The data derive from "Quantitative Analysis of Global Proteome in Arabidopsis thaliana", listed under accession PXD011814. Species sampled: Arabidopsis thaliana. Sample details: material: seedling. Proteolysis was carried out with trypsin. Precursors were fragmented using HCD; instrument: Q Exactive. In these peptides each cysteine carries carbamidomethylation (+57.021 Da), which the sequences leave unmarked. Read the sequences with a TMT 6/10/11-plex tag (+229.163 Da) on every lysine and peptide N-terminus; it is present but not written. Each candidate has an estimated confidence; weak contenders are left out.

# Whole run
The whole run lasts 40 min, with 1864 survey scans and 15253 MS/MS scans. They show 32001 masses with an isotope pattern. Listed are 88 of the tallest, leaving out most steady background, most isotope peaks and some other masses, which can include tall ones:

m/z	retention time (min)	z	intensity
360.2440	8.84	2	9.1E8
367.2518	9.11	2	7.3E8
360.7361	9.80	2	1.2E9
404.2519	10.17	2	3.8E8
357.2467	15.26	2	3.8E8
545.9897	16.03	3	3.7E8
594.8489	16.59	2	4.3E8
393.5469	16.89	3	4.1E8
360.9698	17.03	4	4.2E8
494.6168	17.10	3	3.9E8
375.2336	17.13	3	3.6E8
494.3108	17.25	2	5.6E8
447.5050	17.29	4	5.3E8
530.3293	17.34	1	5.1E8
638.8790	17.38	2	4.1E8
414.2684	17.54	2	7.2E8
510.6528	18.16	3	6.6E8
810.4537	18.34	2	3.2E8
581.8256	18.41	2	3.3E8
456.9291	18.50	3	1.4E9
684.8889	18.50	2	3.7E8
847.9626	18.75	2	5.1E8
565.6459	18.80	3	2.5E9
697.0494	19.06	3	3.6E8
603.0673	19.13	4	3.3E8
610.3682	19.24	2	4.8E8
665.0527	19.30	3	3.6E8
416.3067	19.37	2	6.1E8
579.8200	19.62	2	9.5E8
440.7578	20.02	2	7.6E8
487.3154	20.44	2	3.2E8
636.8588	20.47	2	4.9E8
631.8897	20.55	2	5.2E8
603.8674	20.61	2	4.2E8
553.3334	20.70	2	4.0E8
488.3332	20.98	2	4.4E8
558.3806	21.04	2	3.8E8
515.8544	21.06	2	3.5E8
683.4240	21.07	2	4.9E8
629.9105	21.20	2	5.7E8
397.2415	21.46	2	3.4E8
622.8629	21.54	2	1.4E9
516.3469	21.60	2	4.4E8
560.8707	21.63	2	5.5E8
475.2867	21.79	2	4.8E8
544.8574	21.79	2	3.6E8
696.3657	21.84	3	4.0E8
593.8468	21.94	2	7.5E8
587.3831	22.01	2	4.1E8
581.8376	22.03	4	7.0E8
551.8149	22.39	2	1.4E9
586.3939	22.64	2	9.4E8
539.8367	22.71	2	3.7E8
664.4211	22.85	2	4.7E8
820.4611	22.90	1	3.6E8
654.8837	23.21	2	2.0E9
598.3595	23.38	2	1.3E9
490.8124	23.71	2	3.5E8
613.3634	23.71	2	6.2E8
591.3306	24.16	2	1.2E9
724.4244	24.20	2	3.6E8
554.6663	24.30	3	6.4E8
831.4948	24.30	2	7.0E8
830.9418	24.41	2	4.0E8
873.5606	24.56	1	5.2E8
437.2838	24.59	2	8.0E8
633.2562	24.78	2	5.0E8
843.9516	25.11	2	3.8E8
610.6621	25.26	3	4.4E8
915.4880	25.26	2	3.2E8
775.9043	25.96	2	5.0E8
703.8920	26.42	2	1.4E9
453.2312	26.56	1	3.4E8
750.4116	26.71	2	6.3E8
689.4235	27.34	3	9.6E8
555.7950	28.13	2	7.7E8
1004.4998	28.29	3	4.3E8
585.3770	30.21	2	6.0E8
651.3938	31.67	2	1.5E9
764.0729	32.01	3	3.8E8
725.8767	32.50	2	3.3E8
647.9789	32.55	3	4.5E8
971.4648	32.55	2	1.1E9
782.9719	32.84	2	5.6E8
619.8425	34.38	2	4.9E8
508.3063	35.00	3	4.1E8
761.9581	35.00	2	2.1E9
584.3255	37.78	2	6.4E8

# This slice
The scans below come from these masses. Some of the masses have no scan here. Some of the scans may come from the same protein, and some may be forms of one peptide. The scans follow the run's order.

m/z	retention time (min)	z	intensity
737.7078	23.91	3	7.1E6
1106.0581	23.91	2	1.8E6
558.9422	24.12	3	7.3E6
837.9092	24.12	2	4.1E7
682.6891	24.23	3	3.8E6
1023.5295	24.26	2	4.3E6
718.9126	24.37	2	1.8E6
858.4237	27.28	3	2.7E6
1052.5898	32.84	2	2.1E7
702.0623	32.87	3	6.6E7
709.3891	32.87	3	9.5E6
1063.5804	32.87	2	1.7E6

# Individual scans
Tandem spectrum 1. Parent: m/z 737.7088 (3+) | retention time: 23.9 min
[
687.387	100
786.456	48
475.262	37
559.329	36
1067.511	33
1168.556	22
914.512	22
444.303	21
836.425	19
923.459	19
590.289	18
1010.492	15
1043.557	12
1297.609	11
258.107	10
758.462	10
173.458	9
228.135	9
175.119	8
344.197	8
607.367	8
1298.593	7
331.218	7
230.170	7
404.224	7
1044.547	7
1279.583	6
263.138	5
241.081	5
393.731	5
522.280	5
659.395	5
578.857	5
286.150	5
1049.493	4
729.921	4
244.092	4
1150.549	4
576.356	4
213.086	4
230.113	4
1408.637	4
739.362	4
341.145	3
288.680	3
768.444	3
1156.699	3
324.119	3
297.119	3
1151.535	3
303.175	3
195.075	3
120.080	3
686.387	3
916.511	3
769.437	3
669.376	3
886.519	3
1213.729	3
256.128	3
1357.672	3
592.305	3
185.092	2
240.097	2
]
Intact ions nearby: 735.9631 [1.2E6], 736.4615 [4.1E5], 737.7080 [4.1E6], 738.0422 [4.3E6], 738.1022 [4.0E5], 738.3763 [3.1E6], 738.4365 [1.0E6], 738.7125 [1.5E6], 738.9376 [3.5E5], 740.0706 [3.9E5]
Match: TIN[Deamidated]QVQETGSSVFDATQR (99%)
Interpreted peaks:
120.080 → imm(F)
175.119 → y1+
228.135 → QV internal
230.113 → TQ internal
230.170 → tag ion
240.097 → QE-H2O internal
244.092 → N[Deamidated]Q internal
258.107 → QE internal
286.150 → y2-NH3+
303.175 → y2+
331.218 → b1+
404.224 → y3+
444.303 → b2+
475.262 → y4+
559.329 → b3+
590.289 → y5+
659.395 → a4+
669.376 → b4-H2O+
687.387 → b4+
758.462 → a5+
768.444 → b5-H2O+
786.456 → b5+
836.425 → y7+
886.519 → a6+
914.512 → b6+
923.459 → y8+
1010.492 → y9+
1043.557 → b7+
1049.493 → y10-H2O+
1067.511 → y10+
1150.549 → y11-H2O+
1151.535 → y11-NH3+
1168.556 → y11+
1279.583 → y12-H2O+
1297.609 → y12+
1357.672 → b11-H2O+
1408.637 → y13-NH3+

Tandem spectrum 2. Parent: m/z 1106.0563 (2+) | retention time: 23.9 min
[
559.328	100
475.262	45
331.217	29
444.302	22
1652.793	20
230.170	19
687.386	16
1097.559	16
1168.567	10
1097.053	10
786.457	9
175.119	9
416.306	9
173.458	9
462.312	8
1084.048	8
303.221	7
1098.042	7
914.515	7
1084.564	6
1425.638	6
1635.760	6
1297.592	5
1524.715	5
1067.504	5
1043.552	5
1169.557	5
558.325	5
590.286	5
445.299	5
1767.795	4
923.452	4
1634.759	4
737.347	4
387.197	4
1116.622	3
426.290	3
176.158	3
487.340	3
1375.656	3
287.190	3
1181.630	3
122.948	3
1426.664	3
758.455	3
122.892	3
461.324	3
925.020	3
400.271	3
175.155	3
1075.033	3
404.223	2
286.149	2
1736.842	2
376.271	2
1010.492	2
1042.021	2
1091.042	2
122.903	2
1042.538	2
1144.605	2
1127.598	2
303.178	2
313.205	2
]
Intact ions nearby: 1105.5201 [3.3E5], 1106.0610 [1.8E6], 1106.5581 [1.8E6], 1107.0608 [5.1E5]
The same neutral mass as scan 1, at another charge and at about the same time. Recurring here: scan 1's y3+, y4+, y5+, y8+, y9+, y10+, y11+ and y12+.
Match: TIN[Deamidated]QVQETGSSVFDATQR (99%)
Interpreted peaks:
175.119 → y1+
230.170 → tag ion
286.149 → y2-NH3+
303.178 → y2+
303.221 → a1+
331.217 → b1+
387.197 → y3-NH3+
404.223 → y3+
416.306 → a2+
426.290 → b2-H2O+
444.302 → b2+
475.262 → y4+
559.328 → b3+
590.286 → y5+
687.386 → b4+
737.347 → y6+
758.455 → a5+
786.457 → b5+
914.515 → b6+
923.452 → y8+
1010.492 → y9+
1043.552 → b7+
1067.504 → y10+
1097.053 → precursor-H2O++
1097.559 → precursor-NH3++
1127.598 → b8-NH3+
1144.605 → b8+
1168.567 → y11+
1297.592 → y12+
1425.638 → y13+
1524.715 → y14+
1634.759 → y15-H2O+
1635.760 → y15-NH3+
1652.793 → y15+
1736.842 → b14+
1767.795 → y16+

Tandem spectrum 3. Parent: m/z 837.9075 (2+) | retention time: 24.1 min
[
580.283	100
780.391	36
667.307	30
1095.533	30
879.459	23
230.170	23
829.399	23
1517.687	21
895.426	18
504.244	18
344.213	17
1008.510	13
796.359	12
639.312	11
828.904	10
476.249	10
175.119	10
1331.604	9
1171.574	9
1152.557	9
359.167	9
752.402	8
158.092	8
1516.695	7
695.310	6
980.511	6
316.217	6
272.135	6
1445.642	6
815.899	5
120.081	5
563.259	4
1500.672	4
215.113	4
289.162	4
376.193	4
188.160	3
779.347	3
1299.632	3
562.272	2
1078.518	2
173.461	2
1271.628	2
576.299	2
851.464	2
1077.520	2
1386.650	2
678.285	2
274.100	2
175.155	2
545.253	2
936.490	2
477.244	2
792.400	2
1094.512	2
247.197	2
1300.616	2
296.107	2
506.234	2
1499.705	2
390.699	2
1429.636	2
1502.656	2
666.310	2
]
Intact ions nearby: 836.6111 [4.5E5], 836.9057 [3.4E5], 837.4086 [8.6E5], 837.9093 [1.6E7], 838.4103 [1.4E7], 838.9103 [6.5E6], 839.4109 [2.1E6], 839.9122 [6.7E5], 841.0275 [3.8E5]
Match: NCYIVTDGFSGGR (99%)
Interpreted peaks:
120.081 → imm(F)
158.092 → y1-NH3+
175.119 → y1+
215.113 → y2-NH3+
230.170 → tag ion
272.135 → y3-NH3+
289.162 → y3+
316.217 → a1+
344.213 → b1+
359.167 → y4-NH3+
376.193 → y4+
476.249 → a2+
504.244 → b2+
506.234 → y5-NH3+
562.272 → y6-H2O+
563.259 → y6-NH3+
580.283 → y6+
639.312 → a3+
666.310 → y12++
667.307 → b3+
678.285 → y7-NH3+
695.310 → y7+
780.391 → b4+
796.359 → y8+
828.904 → precursor-H2O++
829.399 → precursor-NH3++
851.464 → a5+
879.459 → b5+
895.426 → y9+
980.511 → b6+
1008.510 → y10+
1077.520 → b7-H2O+
1078.518 → b7-H2O+ 13C
1095.533 → b7+
1152.557 → b8+
1171.574 → y11+
1271.628 → a9+
1299.632 → b9+
1331.604 → y12+
1386.650 → b10+

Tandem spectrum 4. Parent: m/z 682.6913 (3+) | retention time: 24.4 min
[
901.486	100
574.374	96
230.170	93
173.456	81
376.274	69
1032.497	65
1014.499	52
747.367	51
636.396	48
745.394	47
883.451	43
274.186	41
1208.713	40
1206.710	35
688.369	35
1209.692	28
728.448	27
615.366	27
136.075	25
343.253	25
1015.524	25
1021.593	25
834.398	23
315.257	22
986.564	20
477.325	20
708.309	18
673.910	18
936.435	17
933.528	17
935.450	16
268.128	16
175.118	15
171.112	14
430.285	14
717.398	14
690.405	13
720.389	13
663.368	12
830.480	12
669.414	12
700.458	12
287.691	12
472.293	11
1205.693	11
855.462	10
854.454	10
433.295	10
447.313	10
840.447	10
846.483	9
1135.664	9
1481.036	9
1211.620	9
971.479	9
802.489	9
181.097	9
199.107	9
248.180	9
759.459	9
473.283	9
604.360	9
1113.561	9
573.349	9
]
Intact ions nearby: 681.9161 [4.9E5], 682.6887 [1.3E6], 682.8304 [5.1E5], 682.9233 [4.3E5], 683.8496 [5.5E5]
Match: LETN[Deamidated]GVGLPTSPSSSDVR (98%)
Interpreted peaks:
175.118 → y1+
230.170 → tag ion
274.186 → y2+
315.257 → a1+
343.253 → b1+
472.293 → b2+
573.349 → b3+
688.369 → b4+
717.398 → a5+
745.394 → b5+
747.367 → y7+
834.398 → y8+
901.486 → b7+
935.450 → y9+
1014.499 → y10-H2O+
1032.497 → y10+

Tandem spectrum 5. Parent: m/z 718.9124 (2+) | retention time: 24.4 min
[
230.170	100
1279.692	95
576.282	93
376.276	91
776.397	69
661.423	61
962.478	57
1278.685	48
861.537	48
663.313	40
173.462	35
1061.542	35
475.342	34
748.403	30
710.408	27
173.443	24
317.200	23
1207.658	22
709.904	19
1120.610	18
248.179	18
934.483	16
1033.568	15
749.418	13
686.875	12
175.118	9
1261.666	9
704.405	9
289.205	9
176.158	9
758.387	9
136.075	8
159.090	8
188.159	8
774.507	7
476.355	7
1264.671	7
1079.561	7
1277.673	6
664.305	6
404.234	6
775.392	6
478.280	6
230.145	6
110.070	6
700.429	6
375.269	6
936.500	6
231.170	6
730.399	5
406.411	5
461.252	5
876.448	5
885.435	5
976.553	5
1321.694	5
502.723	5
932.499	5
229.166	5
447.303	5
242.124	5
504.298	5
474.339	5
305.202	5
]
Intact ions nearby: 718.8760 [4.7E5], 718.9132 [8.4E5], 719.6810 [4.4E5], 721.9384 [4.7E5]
Match: SSGDSIWVK (99%)
Interpreted peaks:
159.090 → imm(W)
230.170 → tag ion
289.205 → a1+
317.200 → b1+
376.276 → y1+
404.234 → b2+
461.252 → b3+
475.342 → y2+
576.282 → b4+
661.423 → y3+
663.313 → b5+
709.904 → precursor-H2O++
710.408 → precursor-NH3++
748.403 → a6+
758.387 → b6-H2O+
774.507 → y4+
776.397 → b6+
861.537 → y5+
934.483 → a7+
962.478 → b7+
976.553 → y6+
1061.542 → b8+
1120.610 → y8+

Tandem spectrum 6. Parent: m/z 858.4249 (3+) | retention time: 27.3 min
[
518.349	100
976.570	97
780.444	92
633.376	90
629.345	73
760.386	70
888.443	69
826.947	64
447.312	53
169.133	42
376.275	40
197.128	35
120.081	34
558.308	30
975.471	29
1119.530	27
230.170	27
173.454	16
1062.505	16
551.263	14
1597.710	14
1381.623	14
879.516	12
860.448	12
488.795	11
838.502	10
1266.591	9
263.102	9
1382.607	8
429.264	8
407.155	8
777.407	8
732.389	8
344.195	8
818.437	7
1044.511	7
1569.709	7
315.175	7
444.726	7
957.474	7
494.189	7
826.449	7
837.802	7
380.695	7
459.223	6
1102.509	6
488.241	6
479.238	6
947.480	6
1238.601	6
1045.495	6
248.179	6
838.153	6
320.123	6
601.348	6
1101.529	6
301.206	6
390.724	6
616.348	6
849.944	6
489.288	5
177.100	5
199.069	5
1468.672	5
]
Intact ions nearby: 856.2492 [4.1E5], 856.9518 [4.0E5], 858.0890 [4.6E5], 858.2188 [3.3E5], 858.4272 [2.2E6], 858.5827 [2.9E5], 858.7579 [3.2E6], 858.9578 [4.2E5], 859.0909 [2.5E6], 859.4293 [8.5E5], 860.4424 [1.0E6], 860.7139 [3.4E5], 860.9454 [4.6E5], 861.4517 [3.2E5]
Match: AQEAMQSSGFDSEPVFN[Deamidated]AAK (99%)
Interpreted peaks:
120.081 → imm(F)
169.133 → PV-CO internal
197.128 → PV internal
230.170 → tag ion
263.102 → FD internal
301.206 → b1+
320.123 → GFD internal
344.195 → PVF internal
376.275 → y1+
390.724 → y5++
407.155 → SGFD internal
429.264 → b2+
447.312 → y2+
459.223 → PVFN[Deamidated] internal
518.349 → y3+
558.308 → b3+
601.348 → a4+
616.348 → y4-NH3+
629.345 → b4+
633.376 → y4+
732.389 → a5+
760.386 → b5+
780.444 → y5+
860.448 → a6+
879.516 → y6+
888.443 → b6+
947.480 → a7+
957.474 → b7-H2O+
975.471 → b7+
976.570 → y7+
1062.505 → b8+
1101.529 → b9-H2O+
1102.509 → b9-NH3+
1119.530 → b9+
1238.601 → a10+
1266.591 → b10+
1381.623 → b11+
1468.672 → b12+
1569.709 → a13+
1597.710 → b13+

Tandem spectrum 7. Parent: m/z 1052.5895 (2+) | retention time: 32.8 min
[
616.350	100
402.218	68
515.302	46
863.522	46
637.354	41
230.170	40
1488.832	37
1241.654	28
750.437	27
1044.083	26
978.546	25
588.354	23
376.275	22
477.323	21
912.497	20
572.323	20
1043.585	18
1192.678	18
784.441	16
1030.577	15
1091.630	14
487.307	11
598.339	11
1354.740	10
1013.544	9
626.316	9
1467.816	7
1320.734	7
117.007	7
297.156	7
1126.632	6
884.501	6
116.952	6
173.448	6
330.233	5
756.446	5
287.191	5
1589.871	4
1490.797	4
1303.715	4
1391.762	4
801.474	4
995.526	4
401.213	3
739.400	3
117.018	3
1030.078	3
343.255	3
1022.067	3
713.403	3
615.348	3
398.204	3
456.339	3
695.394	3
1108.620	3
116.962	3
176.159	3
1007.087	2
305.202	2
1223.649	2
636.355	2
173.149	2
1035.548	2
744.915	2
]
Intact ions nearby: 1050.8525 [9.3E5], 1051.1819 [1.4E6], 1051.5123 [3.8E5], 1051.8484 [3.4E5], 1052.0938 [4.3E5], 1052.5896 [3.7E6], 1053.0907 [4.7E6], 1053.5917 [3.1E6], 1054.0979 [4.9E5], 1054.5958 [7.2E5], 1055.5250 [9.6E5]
Match: GDLTPAQTLDLLCTK (99%)
Interpreted peaks:
230.170 → tag ion
287.191 → b1+
297.156 → PAQ internal
376.275 → y1+
398.204 → TPAQ internal
402.218 → b2+
477.323 → y2+
487.307 → a3+
515.302 → b3+
588.354 → a4+
598.339 → b4-H2O+
616.350 → b4+
626.316 → PAQTLD internal
637.354 → y3+
695.394 → b5-H2O+
713.403 → b5+
744.915 → y11++
750.437 → y4+
756.446 → a6+
784.441 → b6+
863.522 → y5+
884.501 → a7+
912.497 → b7+
978.546 → y6+
995.526 → b8-H2O+
1013.544 → b8+
1043.585 → precursor-H2O++
1044.083 → precursor-NH3++
1091.630 → y7+
1108.620 → b9-H2O+
1126.632 → b9+
1192.678 → y8+
1223.649 → b10-H2O+
1241.654 → b10+
1303.715 → y9-NH3+
1320.734 → y9+
1354.740 → b11+
1391.762 → y10+
1467.816 → b12+
1488.832 → y11+
1589.871 → y12+

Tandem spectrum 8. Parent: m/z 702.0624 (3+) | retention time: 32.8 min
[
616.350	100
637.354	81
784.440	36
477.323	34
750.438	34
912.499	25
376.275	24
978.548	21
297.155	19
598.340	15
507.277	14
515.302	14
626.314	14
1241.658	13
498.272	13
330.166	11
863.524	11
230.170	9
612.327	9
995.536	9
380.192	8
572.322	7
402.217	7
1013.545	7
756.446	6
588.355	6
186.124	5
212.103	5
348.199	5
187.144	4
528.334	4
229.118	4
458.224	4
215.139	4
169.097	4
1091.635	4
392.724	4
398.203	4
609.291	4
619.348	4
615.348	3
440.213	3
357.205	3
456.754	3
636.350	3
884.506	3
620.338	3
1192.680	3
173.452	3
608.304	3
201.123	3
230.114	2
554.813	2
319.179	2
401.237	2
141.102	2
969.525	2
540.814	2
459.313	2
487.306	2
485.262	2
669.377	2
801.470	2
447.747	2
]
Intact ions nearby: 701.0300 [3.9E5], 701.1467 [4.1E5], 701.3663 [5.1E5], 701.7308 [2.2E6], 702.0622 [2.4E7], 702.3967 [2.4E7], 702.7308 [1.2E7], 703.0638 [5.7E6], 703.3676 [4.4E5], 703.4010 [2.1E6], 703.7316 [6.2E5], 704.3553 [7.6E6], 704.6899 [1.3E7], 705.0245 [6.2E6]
Same neutral mass as scan 7, at another charge and at about the same time. Recurring here: that scan's y1+, y2+, y3+, y4+, y5+, y6+, y7+ and y8+.
Match: GDLTPAQTLDLLCTK (99%)
Interpreted peaks:
141.102 → PA-CO internal
169.097 → PA internal
187.144 → LT-CO internal
201.123 → DL-CO internal
212.103 → QT-H2O internal
215.139 → LT internal
229.118 → DL internal
230.114 → QT internal
230.170 → tag ion
297.155 → PAQ internal
319.179 → y3++
330.166 → DLT internal
376.275 → y1+
398.203 → TPAQ internal
402.217 → b2+
458.224 → QTLD internal
459.313 → y2-H2O+
477.323 → y2+
487.306 → a3+
515.302 → b3+
588.355 → a4+
598.340 → b4-H2O+
616.350 → b4+
619.348 → y3-H2O+
626.314 → PAQTLD internal
637.354 → y3+
750.438 → y4+
756.446 → a6+
784.440 → b6+
863.524 → y5+
884.506 → a7+
912.499 → b7+
978.548 → y6+
995.536 → b8-H2O+
1013.545 → b8+
1091.635 → y7+
1192.680 → y8+
1241.658 → b10+

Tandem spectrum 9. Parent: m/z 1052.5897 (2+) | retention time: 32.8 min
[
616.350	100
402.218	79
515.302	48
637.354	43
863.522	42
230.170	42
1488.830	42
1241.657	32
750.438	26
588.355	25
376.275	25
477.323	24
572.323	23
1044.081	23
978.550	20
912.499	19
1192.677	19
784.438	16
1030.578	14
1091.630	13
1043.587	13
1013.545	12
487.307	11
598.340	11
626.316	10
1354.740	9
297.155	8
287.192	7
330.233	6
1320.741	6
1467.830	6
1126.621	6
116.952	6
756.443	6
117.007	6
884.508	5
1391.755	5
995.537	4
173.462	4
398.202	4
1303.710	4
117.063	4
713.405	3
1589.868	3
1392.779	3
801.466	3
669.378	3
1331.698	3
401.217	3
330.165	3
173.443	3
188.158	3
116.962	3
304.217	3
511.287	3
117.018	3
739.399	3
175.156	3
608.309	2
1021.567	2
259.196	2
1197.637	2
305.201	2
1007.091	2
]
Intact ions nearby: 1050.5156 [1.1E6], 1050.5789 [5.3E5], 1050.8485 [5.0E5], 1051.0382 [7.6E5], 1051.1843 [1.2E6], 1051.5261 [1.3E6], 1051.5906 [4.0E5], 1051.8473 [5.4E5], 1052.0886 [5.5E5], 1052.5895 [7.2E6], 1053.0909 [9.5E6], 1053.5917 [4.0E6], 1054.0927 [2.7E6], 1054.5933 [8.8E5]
Same precursor as scan 7 and at about the same time. Recurring here: that scan's y4+, y5+, y6+, y7+, y8+, y9+, y11+ and y12+.
Match: GDLTPAQTLDLLCTK (99%)
Interpreted peaks:
230.170 → tag ion
259.196 → a1+
287.192 → b1+
297.155 → PAQ internal
330.165 → DLT internal
376.275 → y1+
398.202 → TPAQ internal
402.218 → b2+
477.323 → y2+
487.307 → a3+
511.287 → PAQTL internal
515.302 → b3+
588.355 → a4+
598.340 → b4-H2O+
616.350 → b4+
626.316 → PAQTLD internal
637.354 → y3+
713.405 → b5+
750.438 → y4+
756.443 → a6+
784.438 → b6+
863.522 → y5+
884.508 → a7+
912.499 → b7+
978.550 → y6+
995.537 → b8-H2O+
1013.545 → b8+
1043.587 → precursor-H2O++
1044.081 → precursor-NH3++
1091.630 → y7+
1126.621 → b9+
1192.677 → y8+
1241.657 → b10+
1303.710 → y9-NH3+
1320.741 → y9+
1354.740 → b11+
1467.830 → b12+
1488.830 → y11+
1589.868 → y12+

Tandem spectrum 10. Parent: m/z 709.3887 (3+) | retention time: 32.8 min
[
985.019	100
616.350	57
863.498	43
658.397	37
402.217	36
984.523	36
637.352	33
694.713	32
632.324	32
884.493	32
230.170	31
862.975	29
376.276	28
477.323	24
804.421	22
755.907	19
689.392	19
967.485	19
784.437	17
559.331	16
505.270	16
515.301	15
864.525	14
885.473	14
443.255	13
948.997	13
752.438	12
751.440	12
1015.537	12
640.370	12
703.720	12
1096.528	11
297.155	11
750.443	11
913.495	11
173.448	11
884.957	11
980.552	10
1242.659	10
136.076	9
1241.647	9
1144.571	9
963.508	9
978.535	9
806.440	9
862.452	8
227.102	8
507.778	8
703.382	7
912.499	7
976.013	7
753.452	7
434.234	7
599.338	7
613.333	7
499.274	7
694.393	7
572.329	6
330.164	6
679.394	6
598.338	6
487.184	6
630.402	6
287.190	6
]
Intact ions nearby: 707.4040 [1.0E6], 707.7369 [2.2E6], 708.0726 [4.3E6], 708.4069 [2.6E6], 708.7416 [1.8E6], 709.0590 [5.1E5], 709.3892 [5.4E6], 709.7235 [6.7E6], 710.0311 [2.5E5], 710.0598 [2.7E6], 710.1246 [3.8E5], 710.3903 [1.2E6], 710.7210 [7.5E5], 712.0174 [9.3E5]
Match: not identified

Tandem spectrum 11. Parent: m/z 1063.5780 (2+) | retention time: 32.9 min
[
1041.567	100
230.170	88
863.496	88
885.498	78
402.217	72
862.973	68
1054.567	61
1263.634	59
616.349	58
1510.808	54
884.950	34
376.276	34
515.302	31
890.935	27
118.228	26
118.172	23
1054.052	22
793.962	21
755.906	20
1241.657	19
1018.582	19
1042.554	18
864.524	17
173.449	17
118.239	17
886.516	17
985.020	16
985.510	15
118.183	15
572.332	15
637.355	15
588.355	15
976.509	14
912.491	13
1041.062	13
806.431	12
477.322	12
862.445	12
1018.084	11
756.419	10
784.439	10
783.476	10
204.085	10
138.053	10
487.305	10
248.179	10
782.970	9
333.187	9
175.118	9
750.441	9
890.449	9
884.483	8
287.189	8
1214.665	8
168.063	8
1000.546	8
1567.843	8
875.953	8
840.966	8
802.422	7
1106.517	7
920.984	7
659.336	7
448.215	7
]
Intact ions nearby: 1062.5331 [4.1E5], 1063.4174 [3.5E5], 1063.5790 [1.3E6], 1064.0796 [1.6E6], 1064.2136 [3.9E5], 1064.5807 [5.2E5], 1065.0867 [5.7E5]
Relative to scan 8, this peptide measures about 21.98 Da heavier. Recurring here: that scan's b3+, b4+, b6+, b7+, y1+, y2+, y3+ and y4+. Moved by the same mass: that scan's b10+ to 1263.634, y8+ to 1214.665.
Match: GDLTPAQTLDLLCTK, carrying a sodium ion in place of a proton (+21.982 Da) at an undetermined site (90%)
Interpreted peaks:
230.170 → tag ion
287.189 → b1+
376.276 → y1+
402.217 → b2+
477.322 → y2+
487.305 → a3+
515.302 → b3+
588.355 → a4+
616.349 → b4+
637.355 → y3+
750.441 → y4+
755.906 → y11++
784.439 → b6+
806.431 → y12++
862.973 → y13++
912.491 → b7+
1054.567 → precursor-H2O++
1214.665 → y8+
1263.634 → b10+
1510.808 → y11+

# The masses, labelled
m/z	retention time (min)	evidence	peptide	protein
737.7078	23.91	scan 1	TIN[Deamidated]QVQETGSSVFDATQR	CAS
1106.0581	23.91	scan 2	TIN[Deamidated]QVQETGSSVFDATQR	CAS
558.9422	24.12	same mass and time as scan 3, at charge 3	NCYIVTDGFSGGR	CAS
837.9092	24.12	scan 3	NCYIVTDGFSGGR	CAS
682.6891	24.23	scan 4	LETN[Deamidated]GVGLPTSPSSSDVR	hypothetical protein (A0A7G2ESL0)
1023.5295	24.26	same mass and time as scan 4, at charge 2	LETN[Deamidated]GVGLPTSPSSSDVR	hypothetical protein (A0A7G2ESL0)
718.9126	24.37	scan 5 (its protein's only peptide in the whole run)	SSGDSIWVK	rRNA methyltransferase 1, mitochondrial (Q8W497) (rests on one peptide)
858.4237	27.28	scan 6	AQEAMQSSGFDSEPVFN[Deamidated]AAK	CAS
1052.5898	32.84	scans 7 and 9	GDLTPAQTLDLLCTK	CAS
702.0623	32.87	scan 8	GDLTPAQTLDLLCTK	CAS
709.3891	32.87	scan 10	not assigned	-
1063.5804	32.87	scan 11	GDLTPAQTLDLLCTK with a sodium ion in place of a proton (+21.982 Da) (unlocalised)	CAS

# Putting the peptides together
- Scans 1, 2, 3, 6, 7, 8, 9 and 11: 4 peptides of Calcium sensing receptor, chloroplastic (CAS, Q9FN48). These scans cover residues 76-93, 135-154, 219-233 and 329-341 of its 387 residues.